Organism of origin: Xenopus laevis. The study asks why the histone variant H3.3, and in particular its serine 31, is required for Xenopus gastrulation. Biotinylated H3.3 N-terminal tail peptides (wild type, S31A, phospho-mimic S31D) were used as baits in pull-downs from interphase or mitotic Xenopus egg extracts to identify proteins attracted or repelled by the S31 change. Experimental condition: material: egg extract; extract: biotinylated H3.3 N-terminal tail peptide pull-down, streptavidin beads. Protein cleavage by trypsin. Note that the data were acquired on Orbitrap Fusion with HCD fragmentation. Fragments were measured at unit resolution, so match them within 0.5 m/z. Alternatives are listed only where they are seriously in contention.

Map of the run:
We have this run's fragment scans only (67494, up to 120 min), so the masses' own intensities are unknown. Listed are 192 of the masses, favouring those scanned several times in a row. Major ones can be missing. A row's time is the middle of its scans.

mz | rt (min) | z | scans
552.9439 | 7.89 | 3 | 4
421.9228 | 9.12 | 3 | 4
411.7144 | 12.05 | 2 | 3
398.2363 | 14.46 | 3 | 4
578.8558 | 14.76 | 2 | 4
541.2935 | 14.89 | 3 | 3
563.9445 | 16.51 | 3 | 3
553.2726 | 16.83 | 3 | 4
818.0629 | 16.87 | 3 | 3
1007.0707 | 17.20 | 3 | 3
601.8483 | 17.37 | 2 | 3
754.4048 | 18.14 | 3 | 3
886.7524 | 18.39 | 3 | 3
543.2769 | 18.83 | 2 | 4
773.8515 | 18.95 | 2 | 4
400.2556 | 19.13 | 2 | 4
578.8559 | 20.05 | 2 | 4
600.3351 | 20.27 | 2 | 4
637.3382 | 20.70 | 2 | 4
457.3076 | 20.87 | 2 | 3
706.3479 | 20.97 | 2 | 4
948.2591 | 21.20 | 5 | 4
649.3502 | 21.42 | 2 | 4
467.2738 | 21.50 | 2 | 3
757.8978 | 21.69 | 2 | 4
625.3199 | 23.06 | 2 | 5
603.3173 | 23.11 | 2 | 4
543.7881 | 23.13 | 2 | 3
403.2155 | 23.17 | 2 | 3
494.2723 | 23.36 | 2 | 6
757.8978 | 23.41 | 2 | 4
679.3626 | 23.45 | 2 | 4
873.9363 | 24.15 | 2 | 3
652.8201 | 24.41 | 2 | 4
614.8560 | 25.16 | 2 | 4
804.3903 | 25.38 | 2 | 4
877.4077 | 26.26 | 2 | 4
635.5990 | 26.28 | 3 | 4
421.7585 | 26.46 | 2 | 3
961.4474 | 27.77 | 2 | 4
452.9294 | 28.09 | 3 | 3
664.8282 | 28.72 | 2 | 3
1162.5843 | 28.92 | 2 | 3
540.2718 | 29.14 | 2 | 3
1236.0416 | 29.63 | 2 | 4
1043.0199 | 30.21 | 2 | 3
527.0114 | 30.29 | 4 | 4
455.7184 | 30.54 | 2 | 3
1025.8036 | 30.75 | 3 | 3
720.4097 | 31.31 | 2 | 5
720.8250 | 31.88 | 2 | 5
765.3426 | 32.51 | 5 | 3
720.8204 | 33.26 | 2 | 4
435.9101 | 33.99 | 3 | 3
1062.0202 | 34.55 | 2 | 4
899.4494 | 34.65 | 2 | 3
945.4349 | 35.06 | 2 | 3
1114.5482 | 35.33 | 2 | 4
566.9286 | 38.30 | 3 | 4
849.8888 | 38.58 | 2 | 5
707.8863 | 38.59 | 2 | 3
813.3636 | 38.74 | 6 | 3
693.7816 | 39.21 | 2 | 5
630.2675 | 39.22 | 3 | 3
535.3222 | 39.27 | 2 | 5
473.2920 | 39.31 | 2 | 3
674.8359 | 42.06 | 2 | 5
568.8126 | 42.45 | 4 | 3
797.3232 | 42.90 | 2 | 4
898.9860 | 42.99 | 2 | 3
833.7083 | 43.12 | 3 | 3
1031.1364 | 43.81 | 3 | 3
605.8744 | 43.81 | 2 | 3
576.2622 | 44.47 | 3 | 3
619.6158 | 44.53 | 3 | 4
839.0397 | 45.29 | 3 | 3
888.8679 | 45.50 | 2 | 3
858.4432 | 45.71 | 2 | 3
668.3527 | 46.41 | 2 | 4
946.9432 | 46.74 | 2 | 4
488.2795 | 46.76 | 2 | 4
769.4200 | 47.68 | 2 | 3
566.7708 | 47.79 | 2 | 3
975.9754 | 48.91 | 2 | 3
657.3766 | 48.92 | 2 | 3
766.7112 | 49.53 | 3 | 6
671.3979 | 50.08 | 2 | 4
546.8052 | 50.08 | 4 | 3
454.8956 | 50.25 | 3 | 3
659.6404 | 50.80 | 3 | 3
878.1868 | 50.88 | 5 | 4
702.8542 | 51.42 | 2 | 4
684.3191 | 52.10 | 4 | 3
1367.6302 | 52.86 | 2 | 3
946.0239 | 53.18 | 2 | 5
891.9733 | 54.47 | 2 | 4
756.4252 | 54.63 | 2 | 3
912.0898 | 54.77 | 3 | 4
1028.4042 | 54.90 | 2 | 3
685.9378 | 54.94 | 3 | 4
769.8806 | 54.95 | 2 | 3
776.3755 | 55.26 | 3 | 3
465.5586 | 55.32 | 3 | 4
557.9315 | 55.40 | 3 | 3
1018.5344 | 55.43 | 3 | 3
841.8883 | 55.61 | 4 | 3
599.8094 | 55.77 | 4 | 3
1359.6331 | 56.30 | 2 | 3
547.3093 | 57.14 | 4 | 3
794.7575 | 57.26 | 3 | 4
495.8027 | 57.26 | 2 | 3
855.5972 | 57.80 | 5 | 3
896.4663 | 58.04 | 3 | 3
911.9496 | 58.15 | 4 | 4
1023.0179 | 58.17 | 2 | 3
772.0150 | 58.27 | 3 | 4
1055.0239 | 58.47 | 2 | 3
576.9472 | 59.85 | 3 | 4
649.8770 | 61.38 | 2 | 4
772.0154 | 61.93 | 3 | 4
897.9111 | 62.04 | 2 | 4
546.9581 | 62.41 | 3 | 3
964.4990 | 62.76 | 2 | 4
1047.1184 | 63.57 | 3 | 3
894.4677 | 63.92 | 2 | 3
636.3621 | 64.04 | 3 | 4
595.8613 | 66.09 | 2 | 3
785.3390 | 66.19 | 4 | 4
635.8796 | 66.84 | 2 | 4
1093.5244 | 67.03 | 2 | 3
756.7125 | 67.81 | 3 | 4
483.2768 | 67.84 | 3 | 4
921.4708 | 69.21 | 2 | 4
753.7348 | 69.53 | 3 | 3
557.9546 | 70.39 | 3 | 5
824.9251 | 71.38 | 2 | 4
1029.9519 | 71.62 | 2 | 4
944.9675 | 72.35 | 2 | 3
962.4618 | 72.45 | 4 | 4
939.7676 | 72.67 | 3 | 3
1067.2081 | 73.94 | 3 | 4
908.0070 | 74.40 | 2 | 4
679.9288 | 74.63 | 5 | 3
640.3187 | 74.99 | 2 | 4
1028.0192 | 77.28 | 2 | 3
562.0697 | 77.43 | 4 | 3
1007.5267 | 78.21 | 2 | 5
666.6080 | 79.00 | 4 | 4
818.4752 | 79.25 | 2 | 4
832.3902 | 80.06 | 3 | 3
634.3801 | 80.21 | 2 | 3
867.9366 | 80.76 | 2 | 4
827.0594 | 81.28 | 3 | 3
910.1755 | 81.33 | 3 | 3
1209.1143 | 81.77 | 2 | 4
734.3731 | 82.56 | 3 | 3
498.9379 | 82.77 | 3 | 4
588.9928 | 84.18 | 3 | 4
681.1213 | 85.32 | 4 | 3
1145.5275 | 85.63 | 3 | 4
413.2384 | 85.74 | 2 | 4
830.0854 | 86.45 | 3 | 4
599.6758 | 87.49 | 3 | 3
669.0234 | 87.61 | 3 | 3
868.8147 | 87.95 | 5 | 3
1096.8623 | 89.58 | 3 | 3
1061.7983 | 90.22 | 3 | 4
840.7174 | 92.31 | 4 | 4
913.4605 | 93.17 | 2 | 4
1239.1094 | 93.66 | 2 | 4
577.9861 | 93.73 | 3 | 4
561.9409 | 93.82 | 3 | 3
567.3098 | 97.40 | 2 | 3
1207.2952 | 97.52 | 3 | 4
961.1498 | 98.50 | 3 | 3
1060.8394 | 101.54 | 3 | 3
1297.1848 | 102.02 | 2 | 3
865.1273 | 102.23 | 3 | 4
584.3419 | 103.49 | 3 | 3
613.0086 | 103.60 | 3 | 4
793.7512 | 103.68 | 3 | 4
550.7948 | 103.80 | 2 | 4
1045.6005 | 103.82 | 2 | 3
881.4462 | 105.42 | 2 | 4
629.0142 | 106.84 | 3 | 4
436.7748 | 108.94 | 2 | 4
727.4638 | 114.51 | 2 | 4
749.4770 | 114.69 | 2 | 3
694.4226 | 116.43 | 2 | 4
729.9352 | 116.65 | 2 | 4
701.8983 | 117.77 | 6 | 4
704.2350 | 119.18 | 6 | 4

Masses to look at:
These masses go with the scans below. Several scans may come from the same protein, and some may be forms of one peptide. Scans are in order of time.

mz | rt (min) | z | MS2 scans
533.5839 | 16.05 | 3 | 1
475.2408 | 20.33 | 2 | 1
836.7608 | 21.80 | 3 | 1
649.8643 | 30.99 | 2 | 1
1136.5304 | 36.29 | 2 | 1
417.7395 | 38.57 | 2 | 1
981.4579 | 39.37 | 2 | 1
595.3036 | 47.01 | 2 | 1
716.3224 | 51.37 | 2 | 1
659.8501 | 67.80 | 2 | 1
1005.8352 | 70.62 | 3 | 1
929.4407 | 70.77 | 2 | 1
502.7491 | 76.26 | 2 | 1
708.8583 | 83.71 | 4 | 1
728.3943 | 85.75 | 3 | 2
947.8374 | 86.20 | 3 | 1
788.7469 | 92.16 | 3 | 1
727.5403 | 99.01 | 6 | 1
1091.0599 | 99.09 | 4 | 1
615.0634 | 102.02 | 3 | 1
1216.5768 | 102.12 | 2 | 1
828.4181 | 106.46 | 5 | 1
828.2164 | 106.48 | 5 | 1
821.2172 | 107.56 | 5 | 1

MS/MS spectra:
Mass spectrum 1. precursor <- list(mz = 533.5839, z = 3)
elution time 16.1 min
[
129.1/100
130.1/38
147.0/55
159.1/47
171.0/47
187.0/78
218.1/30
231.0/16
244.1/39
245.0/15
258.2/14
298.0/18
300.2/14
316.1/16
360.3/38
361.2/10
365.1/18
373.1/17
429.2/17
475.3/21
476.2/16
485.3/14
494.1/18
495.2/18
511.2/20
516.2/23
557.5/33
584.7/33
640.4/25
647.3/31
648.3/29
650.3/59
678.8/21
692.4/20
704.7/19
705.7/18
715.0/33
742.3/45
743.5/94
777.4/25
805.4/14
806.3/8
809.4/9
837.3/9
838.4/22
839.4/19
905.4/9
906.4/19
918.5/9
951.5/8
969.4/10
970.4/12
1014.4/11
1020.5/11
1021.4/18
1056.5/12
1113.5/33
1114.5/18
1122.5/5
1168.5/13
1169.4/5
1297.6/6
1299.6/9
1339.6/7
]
Matched peaks: 147.0: y1 +K, 218.1: y2 +A, 365.1: y3 +F, 494.1: y4 +E, 838.4: y7 +TKD, 969.4: y8 +M, 485.3: y8²⁺, 1056.5: y9 +S, 1113.5: y10 +G, 557.5: y10²⁺, 1299.6: y12 +GE, 650.3: y12²⁺, 715.0: y13²⁺ +E, 743.5: y14²⁺ +G, 171.0: b2 +LG, 300.2: b3 +E, 316.1: b7²⁺, 129.1: y1-H2O, 1114.5: y10+i
Ranked matches:
1) LGEGEGSMTKDEFAK: 99%
Source protein: Sorting nexin (snx5.S, A0A1L8G1U3)

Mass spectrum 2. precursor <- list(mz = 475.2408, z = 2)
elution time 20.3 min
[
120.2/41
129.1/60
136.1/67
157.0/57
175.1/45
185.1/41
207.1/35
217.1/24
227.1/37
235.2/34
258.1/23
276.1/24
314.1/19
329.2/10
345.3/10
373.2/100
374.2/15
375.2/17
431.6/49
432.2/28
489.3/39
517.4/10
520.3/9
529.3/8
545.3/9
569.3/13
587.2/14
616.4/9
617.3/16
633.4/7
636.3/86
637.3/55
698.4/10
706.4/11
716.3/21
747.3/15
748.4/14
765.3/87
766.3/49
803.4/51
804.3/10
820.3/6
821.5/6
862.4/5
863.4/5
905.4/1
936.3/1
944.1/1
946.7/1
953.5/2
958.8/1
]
Matched peaks: 175.1: y1 +R, 276.1: y2 +T, 375.2: y3 +V, 489.3: y4 +N, 636.3: y5 +F, 765.3: y6 +E, 862.4: y7 +P, 431.6: y7²⁺, 185.1: b2 +SP, 314.1: b3 +E, 258.1: y2-H2O, 157.0: a2, 747.3: y6-H2O or a7, 120.2: immonium F, 766.3: y6+i
Ranked matches:
1) SPEFNVTR: 99%
Source protein: Sorting nexin (snx5.S, A0A1L8G1U3)

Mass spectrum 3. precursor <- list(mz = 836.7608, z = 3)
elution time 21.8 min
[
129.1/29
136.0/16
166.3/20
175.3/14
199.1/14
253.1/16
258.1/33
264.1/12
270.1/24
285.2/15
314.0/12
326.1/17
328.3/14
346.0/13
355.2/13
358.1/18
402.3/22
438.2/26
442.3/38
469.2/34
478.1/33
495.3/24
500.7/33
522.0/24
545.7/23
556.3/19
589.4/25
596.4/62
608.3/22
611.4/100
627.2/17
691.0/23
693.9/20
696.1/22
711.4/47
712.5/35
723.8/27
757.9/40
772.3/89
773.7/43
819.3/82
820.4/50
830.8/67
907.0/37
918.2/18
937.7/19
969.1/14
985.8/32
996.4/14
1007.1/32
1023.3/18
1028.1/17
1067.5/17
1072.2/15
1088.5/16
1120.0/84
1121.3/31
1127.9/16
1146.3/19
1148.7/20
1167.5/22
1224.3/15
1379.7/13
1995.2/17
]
Matched peaks: 175.3: y1 +R, 166.3: y2²⁺ +R, 258.1: y4²⁺ +SP, 358.1: y6²⁺ +AE, 442.3: y8²⁺ +PA, 478.1: y9²⁺ +A, 500.7: y14³⁺, 907.0: y17²⁺ +PSE, 1007.1: y19²⁺ +TV, 1120.0: y21²⁺ +PE, 270.1: b2 +IR, 136.0: b2²⁺, 1167.5: b22²⁺, 627.2: y5-NH3, 691.0: y13-H2O²⁺, 253.1: b2-NH3, 596.4: b11-H2O²⁺, 830.8: p-H2O³⁺
Ranked matches:
1) IRPETVPSETVSEEAPAAESPRR: 90%
Source protein: Inner centromere protein A (incenp-a, O13024)

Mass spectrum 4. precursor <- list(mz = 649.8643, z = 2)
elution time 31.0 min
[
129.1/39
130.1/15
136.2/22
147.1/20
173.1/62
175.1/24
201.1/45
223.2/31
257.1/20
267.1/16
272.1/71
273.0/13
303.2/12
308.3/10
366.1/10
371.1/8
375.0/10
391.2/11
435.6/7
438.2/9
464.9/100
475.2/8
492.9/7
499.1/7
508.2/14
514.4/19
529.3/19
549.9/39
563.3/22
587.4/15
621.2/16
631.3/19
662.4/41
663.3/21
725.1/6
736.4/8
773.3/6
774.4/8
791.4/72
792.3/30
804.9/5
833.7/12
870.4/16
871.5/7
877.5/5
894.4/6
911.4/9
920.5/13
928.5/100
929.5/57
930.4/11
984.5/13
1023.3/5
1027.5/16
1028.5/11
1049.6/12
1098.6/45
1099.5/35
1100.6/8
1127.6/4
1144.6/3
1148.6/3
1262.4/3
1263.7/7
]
Matched peaks: 175.1: y1 +R, 303.2: y2 +Q, 563.3: y4 +FL, 662.4: y5 +V, 791.4: y6 +E, 928.5: y7 +H, 464.9: y7²⁺, 1027.5: y8 +V, 514.4: y8²⁺, 1098.6: y9 +A, 549.9: y9²⁺, 201.1: b2 +TV, 272.1: b3 +A, 371.1: b4 +V, 508.2: b5 +H, 736.4: b7 +EV, 773.3: y6-H2O, 774.4: y6-NH3, 911.4: y7-NH3, 173.1: a2, 663.3: y5+i, 792.3: y6+i, 929.5: y7+i, 1028.5: y8+i, 1099.5: y9+i
Ranked matches:
1) TVAVHEVFLQR: 99%
Source protein: Sorting nexin (snx5.S, A0A1L8G1U3)

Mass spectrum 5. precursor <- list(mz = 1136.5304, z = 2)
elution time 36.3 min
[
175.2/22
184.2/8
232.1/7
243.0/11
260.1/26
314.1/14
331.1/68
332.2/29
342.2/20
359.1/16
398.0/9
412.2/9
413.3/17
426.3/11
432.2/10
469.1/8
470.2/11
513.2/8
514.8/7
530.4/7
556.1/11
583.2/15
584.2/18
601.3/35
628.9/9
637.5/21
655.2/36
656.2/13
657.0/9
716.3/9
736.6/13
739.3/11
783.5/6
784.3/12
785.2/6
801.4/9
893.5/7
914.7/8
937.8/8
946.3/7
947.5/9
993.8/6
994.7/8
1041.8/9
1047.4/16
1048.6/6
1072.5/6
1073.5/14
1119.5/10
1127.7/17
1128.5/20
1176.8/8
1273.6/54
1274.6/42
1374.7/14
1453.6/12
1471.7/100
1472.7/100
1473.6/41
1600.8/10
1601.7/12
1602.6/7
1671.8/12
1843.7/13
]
Matched peaks: 175.2: y1 +R, 530.4: y4 +QNI, 716.3: y6 +DA, 946.3: y8 +TE, 1047.4: y9 +T, 1176.8: y10 +E, 1273.6: y11 +P, 637.5: y11²⁺, 1374.7: y12 +T, 1471.7: y13 +P, 736.6: y13²⁺, 1600.8: y14 +E, 893.5: y16²⁺ +NA, 1072.5: y20²⁺, 260.1: b2 +QM, 359.1: b3 +V, 801.4: b8, 513.2: y4-NH3, 243.0: b2-NH3, 342.2: b3-NH3, 412.2: b4-H2O, 413.3: b4-NH3, 469.1: b5-H2O, 470.2: b5-NH3, 583.2: b6-H2O, 584.2: b6-NH3, 655.2: b7-NH3, 783.5: b8-H2O, 784.3: b8-NH3, 232.1: a2, 331.1: a3, 601.3: y5 or b6, 1671.8: y15 or b16, 1127.7: p-H2O²⁺, 656.2: b7-NH3+i, 785.2: b8-NH3+i, 1274.6: y11+i, 1472.7: y13+i
Ranked matches:
1) QMVAGNAEPTPETTEDAQNIR: 99%
Source protein: Inner centromere protein A (incenp-a, O13024)

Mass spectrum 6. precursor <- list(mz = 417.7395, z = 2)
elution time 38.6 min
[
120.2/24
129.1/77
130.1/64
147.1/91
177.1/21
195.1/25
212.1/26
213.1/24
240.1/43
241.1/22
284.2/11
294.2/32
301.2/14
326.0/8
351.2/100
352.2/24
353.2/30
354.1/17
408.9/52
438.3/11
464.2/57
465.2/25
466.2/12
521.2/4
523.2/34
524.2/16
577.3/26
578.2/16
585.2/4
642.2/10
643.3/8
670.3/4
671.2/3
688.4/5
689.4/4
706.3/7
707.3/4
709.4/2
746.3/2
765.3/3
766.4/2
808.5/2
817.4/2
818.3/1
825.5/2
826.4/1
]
Matched peaks: 147.1: y1 +K, 294.2: y2 +F, 351.2: y3 +G, 464.2: y4 +L, 577.3: y5 +L, 706.3: y6 +E, 129.1: y1-H2O, 240.1: b2-H2O, 353.2: b3-H2O, 523.2: b5-H2O, 670.3: b6-H2O, 408.9: p-H2O²⁺, 120.2: immonium F, 352.2: y3+i, 707.3: y6+i
Ranked matches:
1) QELLGFK: 99%
Source protein: Sorting nexin (snx5.S, A0A1L8G1U3)

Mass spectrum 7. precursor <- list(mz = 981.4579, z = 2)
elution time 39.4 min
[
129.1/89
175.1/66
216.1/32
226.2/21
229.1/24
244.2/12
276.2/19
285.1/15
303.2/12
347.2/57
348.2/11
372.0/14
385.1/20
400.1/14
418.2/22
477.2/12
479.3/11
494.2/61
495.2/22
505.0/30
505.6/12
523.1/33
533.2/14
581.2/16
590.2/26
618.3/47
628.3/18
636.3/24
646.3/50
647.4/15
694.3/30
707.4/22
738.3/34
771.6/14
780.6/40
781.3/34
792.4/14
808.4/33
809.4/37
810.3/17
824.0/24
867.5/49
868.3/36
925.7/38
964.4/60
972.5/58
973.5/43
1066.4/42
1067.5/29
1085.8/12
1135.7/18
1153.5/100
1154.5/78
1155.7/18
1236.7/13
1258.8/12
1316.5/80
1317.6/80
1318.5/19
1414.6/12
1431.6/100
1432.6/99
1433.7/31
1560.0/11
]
Matched peaks: 175.1: y1 +R, 276.2: y2 +T, 347.2: y3 +A, 494.2: y4 +F, 694.3: y6 +SI, 808.4: y7 +N, 1066.4: y9 +EE, 1153.5: y10 +S, 1316.5: y11 +Y, 1431.6: y12 +D, 780.6: y13²⁺ +K, 824.0: y14²⁺ +S, 867.5: y15²⁺ +S, 229.1: b2 +LD, 646.3: b6, 809.4: b7 +Y, 477.2: y4-NH3, 1414.6: y12-NH3, 707.4: y12-H2O²⁺, 771.6: y13-H2O²⁺, 385.1: b4-H2O, 628.3: b6-H2O, 792.4: b7-NH3, 618.3: a6, 972.5: p-H2O²⁺, 495.2: y4+i, 647.4: b6+i, 810.3: b7+i, 1067.5: y9+i, 1317.6: y11+i, 1432.6: y12+i
Ranked matches:
1) LDSSKDYSEENSIFATR: 99%
Source protein: MGC86379 protein (pbdc1.S, Q66IP4)

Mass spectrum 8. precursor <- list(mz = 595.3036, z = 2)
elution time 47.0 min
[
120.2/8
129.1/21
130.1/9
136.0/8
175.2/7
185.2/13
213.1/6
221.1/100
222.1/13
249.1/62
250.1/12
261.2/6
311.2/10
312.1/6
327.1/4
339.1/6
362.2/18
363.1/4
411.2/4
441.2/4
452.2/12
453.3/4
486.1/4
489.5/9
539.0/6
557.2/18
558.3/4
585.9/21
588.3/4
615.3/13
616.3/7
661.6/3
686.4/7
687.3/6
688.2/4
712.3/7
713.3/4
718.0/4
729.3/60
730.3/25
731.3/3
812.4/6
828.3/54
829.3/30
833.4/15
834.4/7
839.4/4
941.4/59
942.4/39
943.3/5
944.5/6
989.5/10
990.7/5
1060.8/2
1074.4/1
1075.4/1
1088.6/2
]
Matched peaks: 175.2: y1 +R, 452.2: y3 +YN, 615.3: y4 +Y, 729.3: y5 +N, 828.3: y6 +V, 941.4: y7 +L, 1088.6: y8 +F, 249.1: b2 +TF, 362.2: b3 +L, 712.3: y5-NH3, 557.2: b5-H2O, 221.1: a2, 120.2: immonium F, 136.0: immonium Y, 363.1: b3+i, 453.3: y3+i, 616.3: y4+i, 730.3: y5+i, 829.3: y6+i, 942.4: y7+i
Ranked matches:
1) TFLVNYYNR: 99%
Source protein: Sorting nexin (snx5.S, A0A1L8G1U3)

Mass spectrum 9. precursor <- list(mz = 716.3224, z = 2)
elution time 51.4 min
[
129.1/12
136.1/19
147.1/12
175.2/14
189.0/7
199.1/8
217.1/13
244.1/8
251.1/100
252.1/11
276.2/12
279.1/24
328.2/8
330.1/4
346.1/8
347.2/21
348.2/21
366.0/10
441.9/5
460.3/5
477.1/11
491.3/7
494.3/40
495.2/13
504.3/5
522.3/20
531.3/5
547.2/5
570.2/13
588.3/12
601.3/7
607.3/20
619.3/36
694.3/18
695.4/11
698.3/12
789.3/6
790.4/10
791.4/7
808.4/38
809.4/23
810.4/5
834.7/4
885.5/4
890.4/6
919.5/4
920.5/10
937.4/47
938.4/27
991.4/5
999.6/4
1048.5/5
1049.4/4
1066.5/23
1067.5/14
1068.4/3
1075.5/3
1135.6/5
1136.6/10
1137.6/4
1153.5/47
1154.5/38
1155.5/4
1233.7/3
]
Relative to scan 7, the neutral mass is about 530.27 Da lighter. Shared peaks include that scan's y1, y2, y3, y4, y6, y7, y9 and y10. Moved by the same mass: that scan's b7 to 279.1 (b2 here).
Matched peaks: 175.2: y1 +R, 276.2: y2 +T, 347.2: y3 +A, 494.3: y4 +F, 607.3: y5 +I, 694.3: y6 +S, 808.4: y7 +N, 937.4: y8 +E, 1066.5: y9 +E, 1153.5: y10 +S, 279.1: b2 +DY, 366.0: b3 +S, 330.1: y3-NH3, 790.4: y7-H2O, 919.5: y8-H2O, 920.5: y8-NH3, 460.3: y8-H2O²⁺, 1048.5: y9-H2O, 1135.6: y10-H2O, 1136.6: y10-NH3, 477.1: b4-H2O, 251.1: a2, 136.1: immonium Y, 809.4: y7+i, 1067.5: y9+i, 1137.6: y10-NH3+i, 1154.5: y10+i
Ranked matches:
1) DYSEENSIFATR: 99%
Source protein: MGC86379 protein (pbdc1.S, Q66IP4)

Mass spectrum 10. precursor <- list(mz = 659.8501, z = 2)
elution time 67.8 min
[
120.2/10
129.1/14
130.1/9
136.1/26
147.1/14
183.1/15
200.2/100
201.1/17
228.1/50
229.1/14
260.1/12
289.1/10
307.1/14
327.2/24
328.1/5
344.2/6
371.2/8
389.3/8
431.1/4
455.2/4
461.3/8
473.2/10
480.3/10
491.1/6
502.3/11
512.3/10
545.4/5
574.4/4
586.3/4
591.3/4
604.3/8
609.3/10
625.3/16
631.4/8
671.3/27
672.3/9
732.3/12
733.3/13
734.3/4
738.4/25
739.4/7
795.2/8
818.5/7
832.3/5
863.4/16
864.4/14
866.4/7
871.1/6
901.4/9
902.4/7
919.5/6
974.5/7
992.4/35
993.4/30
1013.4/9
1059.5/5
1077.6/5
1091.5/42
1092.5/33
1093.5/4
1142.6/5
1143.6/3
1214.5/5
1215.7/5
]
Matched peaks: 147.1: y1 +K, 260.1: y2 +I, 389.3: y3 +E, 502.3: y4 +L, 631.4: y5 +E, 732.3: y6 +T, 863.4: y7 +M, 992.4: y8 +E, 1091.5: y9 +V, 228.1: b2 +NL, 327.2: b3 +V, 1059.5: b9, 129.1: y1-H2O, 371.2: y3-H2O, 307.1: y5-H2O²⁺, 974.5: y8-H2O, 671.3: b6-NH3, 200.2: a2, 672.3: b6-NH3+i, 1092.5: y9+i
Ranked matches:
1) NLVEMTELEIK: 99%
Source protein: Sorting nexin (snx5.S, A0A1L8G1U3)

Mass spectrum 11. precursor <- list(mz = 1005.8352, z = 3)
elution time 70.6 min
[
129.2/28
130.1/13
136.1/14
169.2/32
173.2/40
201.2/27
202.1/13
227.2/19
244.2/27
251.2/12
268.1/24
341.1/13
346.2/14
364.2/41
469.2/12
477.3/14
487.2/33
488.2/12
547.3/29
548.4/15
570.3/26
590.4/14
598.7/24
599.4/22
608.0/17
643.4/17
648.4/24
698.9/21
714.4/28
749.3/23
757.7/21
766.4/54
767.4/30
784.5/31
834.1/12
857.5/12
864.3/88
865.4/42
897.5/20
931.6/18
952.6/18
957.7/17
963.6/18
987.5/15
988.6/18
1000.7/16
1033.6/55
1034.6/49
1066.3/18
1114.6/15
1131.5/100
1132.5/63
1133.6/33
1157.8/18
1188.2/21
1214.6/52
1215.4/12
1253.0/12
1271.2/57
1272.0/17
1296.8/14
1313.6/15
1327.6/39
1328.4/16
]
Matched peaks: 487.2: y4, 864.3: y7 +PVT(ph), 963.6: y8 +V, 1131.5: y10 +PA, 1066.3: y20²⁺, 1188.2: y22²⁺ +KD, 201.2: b2 +TV, 757.7: b14²⁺, 129.2: y1-H2O, 570.3: y5-H3PO4, 749.3: y6-H2O, 766.4: y7-H3PO4, 1033.6: y10-H3PO4, 1114.6: y10-NH3, 173.2: a2, 244.2: y2-NH3 or y4²⁺, 1313.6: b12 or b25²⁺, 488.2: y4+i, 865.4: y7+i, 1132.5: y10+i
Ranked matches:
1) TVPEITKDNVSETVNSAVPAVPVT(ph)PENK: 90%
Source protein: Inner centromere protein A (incenp-a, O13024)

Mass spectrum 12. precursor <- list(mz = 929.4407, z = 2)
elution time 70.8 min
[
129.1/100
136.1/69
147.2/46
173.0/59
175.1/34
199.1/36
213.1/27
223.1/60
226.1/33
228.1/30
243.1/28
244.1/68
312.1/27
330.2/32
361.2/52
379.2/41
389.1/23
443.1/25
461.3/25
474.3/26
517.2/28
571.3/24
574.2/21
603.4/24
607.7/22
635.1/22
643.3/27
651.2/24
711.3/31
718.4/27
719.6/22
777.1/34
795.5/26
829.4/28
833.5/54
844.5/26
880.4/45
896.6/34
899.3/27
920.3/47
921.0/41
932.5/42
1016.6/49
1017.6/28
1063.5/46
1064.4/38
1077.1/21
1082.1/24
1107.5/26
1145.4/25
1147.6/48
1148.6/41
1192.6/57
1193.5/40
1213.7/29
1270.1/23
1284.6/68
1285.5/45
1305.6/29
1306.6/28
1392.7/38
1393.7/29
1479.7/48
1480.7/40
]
Matched peaks: 147.2: y1 +K, 361.2: y3 +TI, 474.3: y4 +I, 603.4: y5 +E, 718.4: y6 +D, 833.5: y7 +D, 932.5: y8 +V, 1063.5: y9 +M, 1192.6: y10 +E, 1305.6: y11 +I, 1392.7: y12 +S, 1479.7: y13 +S, 379.2: b3 +SYQ, 129.1: y1-H2O, 243.1: y2-NH3, 223.1: a2, 795.5: y14-H2O²⁺ or b7, 920.3: p-H2O²⁺, 136.1: immonium Y, 1064.4: y9+i, 1193.5: y10+i, 1306.6: y11+i, 1393.7: y12+i, 1480.7: y13+i
Ranked matches:
1) SYQSSIEMVDDEITIK: 99%
Source protein: Inner centromere protein A (incenp-a, O13024)

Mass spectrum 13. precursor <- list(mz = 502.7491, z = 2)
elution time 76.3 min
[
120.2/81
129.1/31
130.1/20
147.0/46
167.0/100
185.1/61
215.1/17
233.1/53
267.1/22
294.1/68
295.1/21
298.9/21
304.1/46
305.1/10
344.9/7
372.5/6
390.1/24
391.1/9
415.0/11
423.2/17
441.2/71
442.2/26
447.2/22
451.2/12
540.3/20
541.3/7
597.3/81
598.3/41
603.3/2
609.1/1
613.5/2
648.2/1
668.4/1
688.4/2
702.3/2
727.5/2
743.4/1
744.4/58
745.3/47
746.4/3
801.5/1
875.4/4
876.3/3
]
Matched peaks: 147.0: y1 +K, 294.1: y2 +F, 441.2: y3 +F, 540.3: y4 +V, 597.3: y5 +G, 744.4: y6 +F, 372.5: y6²⁺, 875.4: y7 +M, 129.1: y1-H2O, 423.2: y3-H2O, 390.1: b3-H2O, 447.2: b4-H2O, 233.1: a2, 120.2: immonium F, 391.1: b3-H2O+i, 442.2: y3+i, 541.3: y4+i, 598.3: y5+i
Ranked matches:
1) EMFGVFFK: 99%
Source protein: Sorting nexin (snx5.S, A0A1L8G1U3)

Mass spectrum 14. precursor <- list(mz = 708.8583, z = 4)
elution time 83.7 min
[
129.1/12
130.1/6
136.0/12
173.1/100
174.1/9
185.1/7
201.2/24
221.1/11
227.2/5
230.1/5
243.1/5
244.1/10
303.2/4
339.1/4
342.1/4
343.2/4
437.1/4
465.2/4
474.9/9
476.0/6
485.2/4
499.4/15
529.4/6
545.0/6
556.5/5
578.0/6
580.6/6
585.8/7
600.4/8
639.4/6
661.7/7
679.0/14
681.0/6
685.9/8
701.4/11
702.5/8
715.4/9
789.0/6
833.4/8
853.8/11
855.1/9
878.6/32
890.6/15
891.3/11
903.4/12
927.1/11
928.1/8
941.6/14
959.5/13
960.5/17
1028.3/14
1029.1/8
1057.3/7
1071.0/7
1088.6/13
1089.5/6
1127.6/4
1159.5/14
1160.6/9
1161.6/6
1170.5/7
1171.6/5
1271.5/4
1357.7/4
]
Matched peaks: 303.2: y2 +RK, 499.4: y4 +PV, 600.4: y5 +T, 701.4: y6 +T, 959.5: y8 +EE, 1088.6: y9 +E, 545.0: y9²⁺, 1159.5: y10 +A, 903.4: y17²⁺, 878.6: y24³⁺, 201.2: b2 +TV, 129.1: y1-H2O, 941.6: y8-H2O, 173.1: a2, 244.1: a3, 685.9: b13²⁺ or y19³⁺, 136.0: immonium Y, 1089.5: y9+i, 1160.6: y10+i
Ranked matches:
1) TVADDYIHISAALTCVAEEETTPVRK: 90%
Source protein: Sorting nexin (snx5.S, A0A1L8G1U3)

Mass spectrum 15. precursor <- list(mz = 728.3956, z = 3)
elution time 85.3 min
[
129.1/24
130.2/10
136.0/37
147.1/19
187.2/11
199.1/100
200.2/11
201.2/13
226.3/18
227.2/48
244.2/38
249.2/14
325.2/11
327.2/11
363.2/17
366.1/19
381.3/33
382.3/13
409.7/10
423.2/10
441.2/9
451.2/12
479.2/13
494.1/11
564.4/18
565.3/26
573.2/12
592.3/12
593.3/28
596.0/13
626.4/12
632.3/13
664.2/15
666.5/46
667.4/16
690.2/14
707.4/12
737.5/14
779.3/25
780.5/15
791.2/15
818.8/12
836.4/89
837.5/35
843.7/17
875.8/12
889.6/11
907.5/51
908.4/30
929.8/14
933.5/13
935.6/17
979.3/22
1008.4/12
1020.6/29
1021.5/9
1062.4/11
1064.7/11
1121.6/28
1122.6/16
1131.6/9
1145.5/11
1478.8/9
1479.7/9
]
Matched peaks: 147.1: y1 +K, 244.2: y2 +P, 381.3: y3 +H, 565.3: y5 +AI, 666.5: y6 +T, 836.4: y8 +GL, 907.5: y9 +A, 1020.6: y10 +L, 1121.6: y11 +T, 1478.8: y14 +NNE, 935.6: y17²⁺ +DYL, 979.3: y18²⁺ +S, 227.2: b2 +LL, 592.3: b5 +SDY, 933.5: b8 +LNN, 1062.4: b9 +E, 129.1: y1-H2O, 363.2: y3-H2O, 889.6: y9-H2O, 1145.5: b10-H2O, 573.2: b10-H2O²⁺, 199.1: a2, 136.0: immonium Y, 667.4: y6+i, 837.5: y8+i, 908.4: y9+i, 1021.5: y10+i, 1122.6: y11+i, 1479.7: y14+i
Ranked matches:
1) LLSDYLNNETLAGLTAIHPK: 99%
Source protein: Tubulin-specific chaperone D (tbcd.L, A0A1L8EUQ4)

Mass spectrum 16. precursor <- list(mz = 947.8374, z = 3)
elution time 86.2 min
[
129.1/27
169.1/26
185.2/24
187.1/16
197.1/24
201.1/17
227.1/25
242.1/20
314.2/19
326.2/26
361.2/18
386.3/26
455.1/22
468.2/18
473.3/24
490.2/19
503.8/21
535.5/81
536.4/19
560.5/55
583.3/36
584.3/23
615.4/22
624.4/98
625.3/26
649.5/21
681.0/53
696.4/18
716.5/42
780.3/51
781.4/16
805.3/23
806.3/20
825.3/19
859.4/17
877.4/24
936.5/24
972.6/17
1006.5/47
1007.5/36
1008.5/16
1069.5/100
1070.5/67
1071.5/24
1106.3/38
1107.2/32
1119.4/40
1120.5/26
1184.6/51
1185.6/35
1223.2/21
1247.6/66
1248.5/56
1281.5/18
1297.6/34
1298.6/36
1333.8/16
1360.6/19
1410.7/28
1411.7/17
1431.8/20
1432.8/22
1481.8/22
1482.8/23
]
Matched peaks: 386.3: y4, 473.3: y5 +S, 972.6: y9, 1069.5: y10 +P, 535.5: y10²⁺, 1184.6: y11 +D, 1297.6: y12 +L, 649.5: y12²⁺, 1410.7: y13 +I, 1481.8: y14 +A, 780.3: b6, 877.4: b7 +P, 1006.5: b8 +E, 503.8: b8²⁺, 1119.4: b9 +L, 560.5: b9²⁺, 1247.6: b10 +Q, 624.4: b10²⁺, 1360.6: b11 +I, 681.0: b11²⁺, 1431.8: b12 +A, 716.5: b12²⁺, 129.1: y1-H2O, 455.1: y5-H2O, 583.3: y6-H2O, 696.4: y7-H2O, 859.4: b7-H2O, 201.1: b2-H2O or y2-NH3, 781.4: b6+i, 1007.5: b8+i, 1070.5: y10+i, 1120.5: b9+i, 1185.6: y11+i, 1248.5: b10+i, 1411.7: y13+i, 1432.8: b12+i, 1482.8: y14+i
Ranked matches:
1) AFREEFPELQIAILDPEELKSPAAK: 99%
Source protein: MGC86379 protein (pbdc1.S, Q66IP4)

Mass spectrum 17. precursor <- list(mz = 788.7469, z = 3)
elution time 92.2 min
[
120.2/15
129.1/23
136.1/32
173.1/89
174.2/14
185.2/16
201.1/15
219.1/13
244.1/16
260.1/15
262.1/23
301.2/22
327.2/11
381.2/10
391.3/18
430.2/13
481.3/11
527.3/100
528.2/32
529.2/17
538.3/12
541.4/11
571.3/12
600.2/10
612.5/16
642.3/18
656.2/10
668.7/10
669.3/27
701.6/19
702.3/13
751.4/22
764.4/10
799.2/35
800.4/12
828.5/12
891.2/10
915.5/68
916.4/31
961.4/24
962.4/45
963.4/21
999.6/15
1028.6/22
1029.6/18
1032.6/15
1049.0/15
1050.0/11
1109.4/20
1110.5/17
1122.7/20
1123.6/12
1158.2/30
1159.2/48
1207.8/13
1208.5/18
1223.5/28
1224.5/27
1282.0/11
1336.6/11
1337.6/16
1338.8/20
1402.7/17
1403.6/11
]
Matched peaks: 260.1: y2 +LK, 430.2: y4 +GI, 527.3: y5 +P, 642.3: y6 +D, 828.5: y8 +SV, 915.5: y9 +S, 1028.6: y10 +I, 1402.7: y13 +FNL, 799.2: b7, 962.4: b8 +Y, 1109.4: b9 +F, 1223.5: b10 +N, 612.5: b10²⁺, 1336.6: b11 +L, 129.1: y1-H2O, 571.3: b5 or y11²⁺, 120.2: immonium F, 136.1: immonium Y, 528.2: y5+i, 800.4: b7+i, 916.4: y9+i, 963.4: b8+i, 1029.6: y10+i, 1110.5: b9+i, 1224.5: b10+i, 1403.6: y13+i
Ranked matches:
1) AYQHAEVYFNLISSVDPGILK: 99%
Source protein: MGC86379 protein (pbdc1.S, Q66IP4)

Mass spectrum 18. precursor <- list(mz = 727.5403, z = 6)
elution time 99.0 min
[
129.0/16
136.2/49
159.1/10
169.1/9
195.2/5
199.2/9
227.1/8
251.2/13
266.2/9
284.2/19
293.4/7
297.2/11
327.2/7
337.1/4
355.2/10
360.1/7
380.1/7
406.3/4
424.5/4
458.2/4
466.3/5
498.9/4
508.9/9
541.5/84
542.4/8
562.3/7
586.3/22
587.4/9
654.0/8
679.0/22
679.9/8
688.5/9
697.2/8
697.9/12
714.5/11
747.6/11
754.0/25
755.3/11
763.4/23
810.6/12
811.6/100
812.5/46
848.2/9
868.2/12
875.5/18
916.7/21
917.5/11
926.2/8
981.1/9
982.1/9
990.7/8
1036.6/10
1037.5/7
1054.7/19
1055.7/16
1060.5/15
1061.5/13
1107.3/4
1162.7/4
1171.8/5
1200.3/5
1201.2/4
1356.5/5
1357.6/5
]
Matched peaks: 586.3: y5, 1060.5: y9, 679.0: y12²⁺ +PAK, 714.5: y13²⁺ +A, 811.6: y15²⁺ +PP, 868.2: y16²⁺ +I, 251.2: b2 +LH, 380.1: b3 +E, 755.3: b6 +DFI, 654.0: b10²⁺, 754.0: b12²⁺ +SL, 810.6: b13²⁺ +I, 1171.8: b19²⁺, 1200.3: b20²⁺ +G, 129.0: y1-H2O, 1162.7: b19-H2O²⁺, 697.2: y20³⁺ or b11²⁺, 981.1: y18²⁺ or b16-H2O²⁺, 1054.7: b17²⁺ or b8, 136.2: immonium Y, 159.1: immonium W, 587.4: y5+i
Ranked matches:
1) LHEDFIWLHDSLIETEEYAGLIIPPAPAKPDFDGPREK picked at isotope +1: 90%
Source protein: Sorting nexin (snx5.S, A0A1L8G1U3)

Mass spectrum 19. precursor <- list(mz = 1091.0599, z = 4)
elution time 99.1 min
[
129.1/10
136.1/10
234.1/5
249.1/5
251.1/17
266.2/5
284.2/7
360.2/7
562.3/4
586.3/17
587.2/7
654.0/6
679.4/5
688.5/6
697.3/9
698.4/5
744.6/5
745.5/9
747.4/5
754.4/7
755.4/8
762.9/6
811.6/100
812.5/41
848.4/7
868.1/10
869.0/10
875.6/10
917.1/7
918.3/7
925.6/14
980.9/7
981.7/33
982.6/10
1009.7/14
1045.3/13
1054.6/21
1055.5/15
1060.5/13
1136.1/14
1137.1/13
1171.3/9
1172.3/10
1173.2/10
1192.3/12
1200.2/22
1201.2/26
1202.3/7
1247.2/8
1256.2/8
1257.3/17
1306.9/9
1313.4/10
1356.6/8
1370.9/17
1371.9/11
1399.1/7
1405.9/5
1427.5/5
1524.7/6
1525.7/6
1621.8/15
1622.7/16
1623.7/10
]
Matched peaks: 586.3: y5, 848.4: y7 +FD, 1060.5: y9 +PD, 1356.6: y12 +PAK, 1524.7: y14 +PA, 762.9: y14²⁺, 1621.8: y15 +P, 811.6: y15²⁺, 868.1: y16²⁺ +I, 1009.7: y19²⁺ +GLI, 1045.3: y20²⁺ +A, 1370.9: y25²⁺, 1427.5: y26²⁺ +I, 251.1: b2 +LH, 755.4: b6, 654.0: b10²⁺, 925.6: b15²⁺, 1054.6: b17²⁺ +EE, 1136.1: b18²⁺ +Y, 1200.2: b20²⁺ +AG, 1313.4: b22²⁺ +LI, 129.1: y1-H2O, 697.3: b11²⁺ or y20³⁺, 1171.3: b31³⁺ or b19²⁺, 136.1: immonium Y, 587.2: y5+i, 1525.7: y14+i, 1622.7: y15+i
Ranked matches:
1) LHEDFIWLHDSLIETEEYAGLIIPPAPAKPDFDGPREK picked at isotope +2: 99%
Source protein: Sorting nexin (snx5.S, A0A1L8G1U3)

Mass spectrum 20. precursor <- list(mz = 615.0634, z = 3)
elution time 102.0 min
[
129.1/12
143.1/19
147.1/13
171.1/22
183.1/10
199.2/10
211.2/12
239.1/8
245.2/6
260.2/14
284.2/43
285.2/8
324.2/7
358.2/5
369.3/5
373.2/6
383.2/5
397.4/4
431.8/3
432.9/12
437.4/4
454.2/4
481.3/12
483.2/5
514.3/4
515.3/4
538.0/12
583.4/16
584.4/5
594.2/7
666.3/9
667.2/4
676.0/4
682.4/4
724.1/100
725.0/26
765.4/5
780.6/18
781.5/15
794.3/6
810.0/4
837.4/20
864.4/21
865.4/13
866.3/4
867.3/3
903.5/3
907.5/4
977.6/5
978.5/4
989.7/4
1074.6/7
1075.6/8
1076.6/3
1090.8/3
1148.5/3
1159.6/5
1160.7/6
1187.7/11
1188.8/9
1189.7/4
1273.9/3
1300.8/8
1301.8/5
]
Matched peaks: 147.1: y1 +K, 260.2: y2 +L, 373.2: y3 +I, 583.4: y5 +PL, 682.4: y6 +V, 781.5: y7 +V, 724.1: y13²⁺, 780.6: y14²⁺ +L, 837.4: y15²⁺ +L, 171.1: b2 +GL, 284.2: b3 +L, 397.4: b4 +L, 199.2: b4²⁺, 129.1: y1-H2O, 143.1: a2, 584.4: y5+i
Ranked matches:
1) GLLLPSRLPDVVPLILK: 99%
Source protein: Tubulin-specific chaperone D (tbcd.L, A0A1L8EUQ4)

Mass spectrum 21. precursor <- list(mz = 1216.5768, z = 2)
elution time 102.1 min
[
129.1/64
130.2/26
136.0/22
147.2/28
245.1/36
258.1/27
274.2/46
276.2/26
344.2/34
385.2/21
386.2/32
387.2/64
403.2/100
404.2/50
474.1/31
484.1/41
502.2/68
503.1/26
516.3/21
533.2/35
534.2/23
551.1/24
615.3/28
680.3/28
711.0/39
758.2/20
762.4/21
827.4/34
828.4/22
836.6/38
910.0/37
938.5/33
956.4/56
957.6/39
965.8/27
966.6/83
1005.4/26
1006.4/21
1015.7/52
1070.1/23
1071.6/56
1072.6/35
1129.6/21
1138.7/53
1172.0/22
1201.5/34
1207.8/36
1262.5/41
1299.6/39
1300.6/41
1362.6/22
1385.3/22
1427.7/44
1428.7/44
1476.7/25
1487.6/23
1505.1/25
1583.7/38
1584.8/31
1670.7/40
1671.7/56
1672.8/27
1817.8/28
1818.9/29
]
Matched peaks: 147.2: y1 +K, 276.2: y2 +E, 533.2: y4 +EQ, 680.3: y5 +F, 827.4: y6 +F, 956.4: y7 +E, 1071.6: y8 +D, 1299.6: y10 +EV, 1427.7: y11 +K, 1583.7: y13 +GV, 1670.7: y14 +S, 1817.8: y15 +F, 965.8: y16²⁺ +L, 1015.7: y17²⁺ +V, 274.2: b3 +SAD, 403.2: b4 +E, 502.2: b5 +V, 615.3: b6 +L, 762.4: b7 +F, 1005.4: b10 +SGV, 1262.5: b12 +KE, 1476.7: b14 +VD, 129.1: y1-H2O, 258.1: y2-H2O, 516.3: y4-NH3, 385.2: b4-H2O, 484.1: b5-H2O, 1207.8: p-H2O²⁺, 503.1: b5+i, 828.4: y6+i, 957.6: y7+i, 1006.4: b10+i, 1072.6: y8+i, 1428.7: y11+i, 1584.8: y13+i, 1818.9: y15+i
Ranked matches:
1) SADEVLFSGVKEVDEFFEQEK: 99%
Source protein: Sorting nexin (snx5.S, A0A1L8G1U3)

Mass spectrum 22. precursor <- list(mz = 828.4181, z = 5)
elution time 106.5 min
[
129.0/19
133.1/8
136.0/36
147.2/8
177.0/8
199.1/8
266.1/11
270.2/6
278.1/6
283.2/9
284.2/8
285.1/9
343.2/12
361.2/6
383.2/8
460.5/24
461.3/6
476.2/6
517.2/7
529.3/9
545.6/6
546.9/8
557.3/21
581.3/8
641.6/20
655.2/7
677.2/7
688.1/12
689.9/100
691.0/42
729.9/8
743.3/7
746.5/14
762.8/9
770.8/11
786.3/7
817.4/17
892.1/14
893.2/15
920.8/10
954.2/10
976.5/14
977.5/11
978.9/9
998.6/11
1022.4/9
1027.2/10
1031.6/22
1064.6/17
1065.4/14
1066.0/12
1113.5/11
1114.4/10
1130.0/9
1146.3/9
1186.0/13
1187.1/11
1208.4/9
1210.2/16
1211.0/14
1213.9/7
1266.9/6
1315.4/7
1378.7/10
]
Matched peaks: 343.2: y3 +APR, 817.4: y7, 1113.5: y10 +PAK, 557.3: y10²⁺, 641.6: y12²⁺ +PA, 1378.7: y13 +P, 689.9: y13²⁺, 746.5: y14²⁺ +I, 285.1: b2 +FH, 529.3: b4 +ED, 770.8: b12²⁺, 892.1: b14²⁺ +IE, 1146.3: b18²⁺, 1210.2: b20²⁺ +AG, 1266.9: b21²⁺ +L, 1064.6: b17²⁺ or b28³⁺, 136.0: immonium Y, 1114.4: y10+i
Ranked matches:
1) FHEDFIWLHDSLIETEDYAGLIIPPAPAKPDFDAPR picked at isotope +2: 90%
Source protein: a variant or close relative of Sorting nexin (snx5.S, A0A1L8G1U3)

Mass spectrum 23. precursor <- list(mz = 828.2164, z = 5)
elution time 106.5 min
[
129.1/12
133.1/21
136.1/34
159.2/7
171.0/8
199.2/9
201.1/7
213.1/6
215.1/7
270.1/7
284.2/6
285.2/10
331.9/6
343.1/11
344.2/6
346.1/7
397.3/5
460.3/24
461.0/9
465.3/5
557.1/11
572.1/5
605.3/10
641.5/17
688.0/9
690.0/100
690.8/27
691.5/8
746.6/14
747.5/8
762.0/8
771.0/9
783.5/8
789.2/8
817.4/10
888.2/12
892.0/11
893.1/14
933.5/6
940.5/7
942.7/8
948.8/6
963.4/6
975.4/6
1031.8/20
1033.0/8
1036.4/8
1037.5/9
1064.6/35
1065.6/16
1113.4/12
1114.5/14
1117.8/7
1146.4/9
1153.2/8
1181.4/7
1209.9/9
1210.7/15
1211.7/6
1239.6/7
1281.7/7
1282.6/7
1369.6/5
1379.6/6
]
Matched peaks: 343.1: y3 +APR, 605.3: y5 +FD, 817.4: y7 +PD, 1113.4: y10 +PAK, 1281.7: y12 +PA, 641.5: y12²⁺, 690.0: y13²⁺ +P, 746.6: y14²⁺ +I, 888.2: y17²⁺ +GLI, 285.2: b2 +FH, 789.2: b6, 975.4: b7 +W, 771.0: b12²⁺, 892.0: b14²⁺ +IE, 942.7: b15²⁺ +T, 1146.4: b18²⁺ +EDY, 1181.4: b19²⁺ +A, 1209.9: b20²⁺ +G, 1379.6: b23²⁺ +LII, 1064.6: b17²⁺ or b28³⁺, 136.1: immonium Y, 159.2: immonium W
Ranked matches:
1) FHEDFIWLHDSLIETEDYAGLIIPPAPAKPDFDAPR picked at isotope +1: 99%
Source protein: a variant or close relative of Sorting nexin (snx5.S, A0A1L8G1U3)

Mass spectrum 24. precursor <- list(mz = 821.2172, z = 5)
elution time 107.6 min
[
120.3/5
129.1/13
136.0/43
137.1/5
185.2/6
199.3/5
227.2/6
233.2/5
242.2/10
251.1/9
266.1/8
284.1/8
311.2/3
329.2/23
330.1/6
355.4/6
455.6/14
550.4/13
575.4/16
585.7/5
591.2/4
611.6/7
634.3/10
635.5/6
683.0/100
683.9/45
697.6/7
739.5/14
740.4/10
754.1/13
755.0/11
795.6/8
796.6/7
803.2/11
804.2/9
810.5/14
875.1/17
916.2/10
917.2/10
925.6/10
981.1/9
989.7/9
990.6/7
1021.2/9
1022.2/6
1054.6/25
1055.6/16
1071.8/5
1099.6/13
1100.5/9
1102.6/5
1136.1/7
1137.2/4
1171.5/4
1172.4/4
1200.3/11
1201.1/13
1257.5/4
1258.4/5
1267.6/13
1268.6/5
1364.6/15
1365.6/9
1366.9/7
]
Matched peaks: 329.2: y3 +GPR, 591.2: y5 +FD, 803.2: y7 +PD, 1099.6: y10 +PAK, 550.4: y10²⁺, 585.7: y11²⁺ +A, 1267.6: y12 +P, 634.3: y12²⁺, 1364.6: y13 +P, 683.0: y13²⁺, 739.5: y14²⁺ +I, 611.6: y18³⁺, 251.1: b2 +LH, 754.1: b12²⁺, 810.5: b13²⁺ +I, 875.1: b14²⁺ +E, 925.6: b15²⁺ +T, 1136.1: b18²⁺ +EEY, 1200.3: b20²⁺ +AG, 311.2: y3-H2O, 233.2: b2-H2O, 1054.6: b8 or b17²⁺, 136.0: immonium Y, 1100.5: y10+i, 1268.6: y12+i, 1365.6: y13+i
Ranked matches:
1) LHEDFIWLHDSLIETEEYAGLIIPPAPAKPDFDGPR: 99%
Source protein: Sorting nexin (snx5.S, A0A1L8G1U3)

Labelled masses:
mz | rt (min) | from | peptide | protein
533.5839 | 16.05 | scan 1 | LGEGEGSMTKDEFAK | snx5.S
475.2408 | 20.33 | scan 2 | SPEFNVTR | snx5.S
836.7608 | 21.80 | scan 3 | IRPETVPSETVSEEAPAAESPRR | incenp-a
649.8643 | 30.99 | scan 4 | TVAVHEVFLQR | snx5.S
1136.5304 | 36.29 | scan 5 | QMVAGNAEPTPETTEDAQNIR | incenp-a
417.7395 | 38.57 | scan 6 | QELLGFK | snx5.S
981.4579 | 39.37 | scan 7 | LDSSKDYSEENSIFATR | pbdc1.S
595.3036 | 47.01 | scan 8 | TFLVNYYNR | snx5.S
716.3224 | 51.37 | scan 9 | DYSEENSIFATR | pbdc1.S
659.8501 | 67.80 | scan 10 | NLVEMTELEIK | snx5.S
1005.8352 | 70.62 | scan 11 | TVPEITKDNVSETVNSAVPAVPVT(ph)PENK | incenp-a
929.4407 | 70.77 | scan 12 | SYQSSIEMVDDEITIK | incenp-a
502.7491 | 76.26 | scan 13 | EMFGVFFK | snx5.S
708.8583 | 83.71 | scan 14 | TVADDYIHISAALTCVAEEETTPVRK | snx5.S
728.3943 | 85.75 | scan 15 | LLSDYLNNETLAGLTAIHPK | tbcd.L
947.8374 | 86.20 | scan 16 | AFREEFPELQIAILDPEELKSPAAK | pbdc1.S
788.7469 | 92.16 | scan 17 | AYQHAEVYFNLISSVDPGILK | pbdc1.S
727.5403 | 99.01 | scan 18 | LHEDFIWLHDSLIETEEYAGLIIPPAPAKPDFDGPREK picked at isotope +1 | snx5.S
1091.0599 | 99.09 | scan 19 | LHEDFIWLHDSLIETEEYAGLIIPPAPAKPDFDGPREK picked at isotope +2 | snx5.S
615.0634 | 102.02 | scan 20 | GLLLPSRLPDVVPLILK | tbcd.L
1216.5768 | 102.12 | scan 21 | SADEVLFSGVKEVDEFFEQEK | snx5.S
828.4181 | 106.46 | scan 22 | FHEDFIWLHDSLIETEDYAGLIIPPAPAKPDFDAPR picked at isotope +2 | a variant or close relative of snx5.S
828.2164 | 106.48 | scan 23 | FHEDFIWLHDSLIETEDYAGLIIPPAPAKPDFDAPR picked at isotope +1 | a variant or close relative of snx5.S
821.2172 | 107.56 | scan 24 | LHEDFIWLHDSLIETEEYAGLIIPPAPAKPDFDGPR | snx5.S

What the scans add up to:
- Scans 1, 2, 4, 6, 8, 10, 13, 14, 18, 19, 21, 22, 23 and 24: 12 peptides of Sorting nexin (snx5.S, A0A1L8G1U3) or of its close relatives.
- Scans 3, 5, 11 and 12: 4 peptides of Inner centromere protein A (incenp-a, O13024). These scans cover residues 179-206, 321-359 and 387-407 of its 873 residues.
- Scans 7, 9, 16 and 17: 4 peptides of MGC86379 protein (pbdc1.S, Q66IP4). These scans cover residues 47-67, 78-102 and 127-143 of its 170 residues.
- Scans 15 and 20: 2 peptides of Tubulin-specific chaperone D (tbcd.L, A0A1L8EUQ4). These scans cover residues 426-442 and 638-657 of its 1187 residues.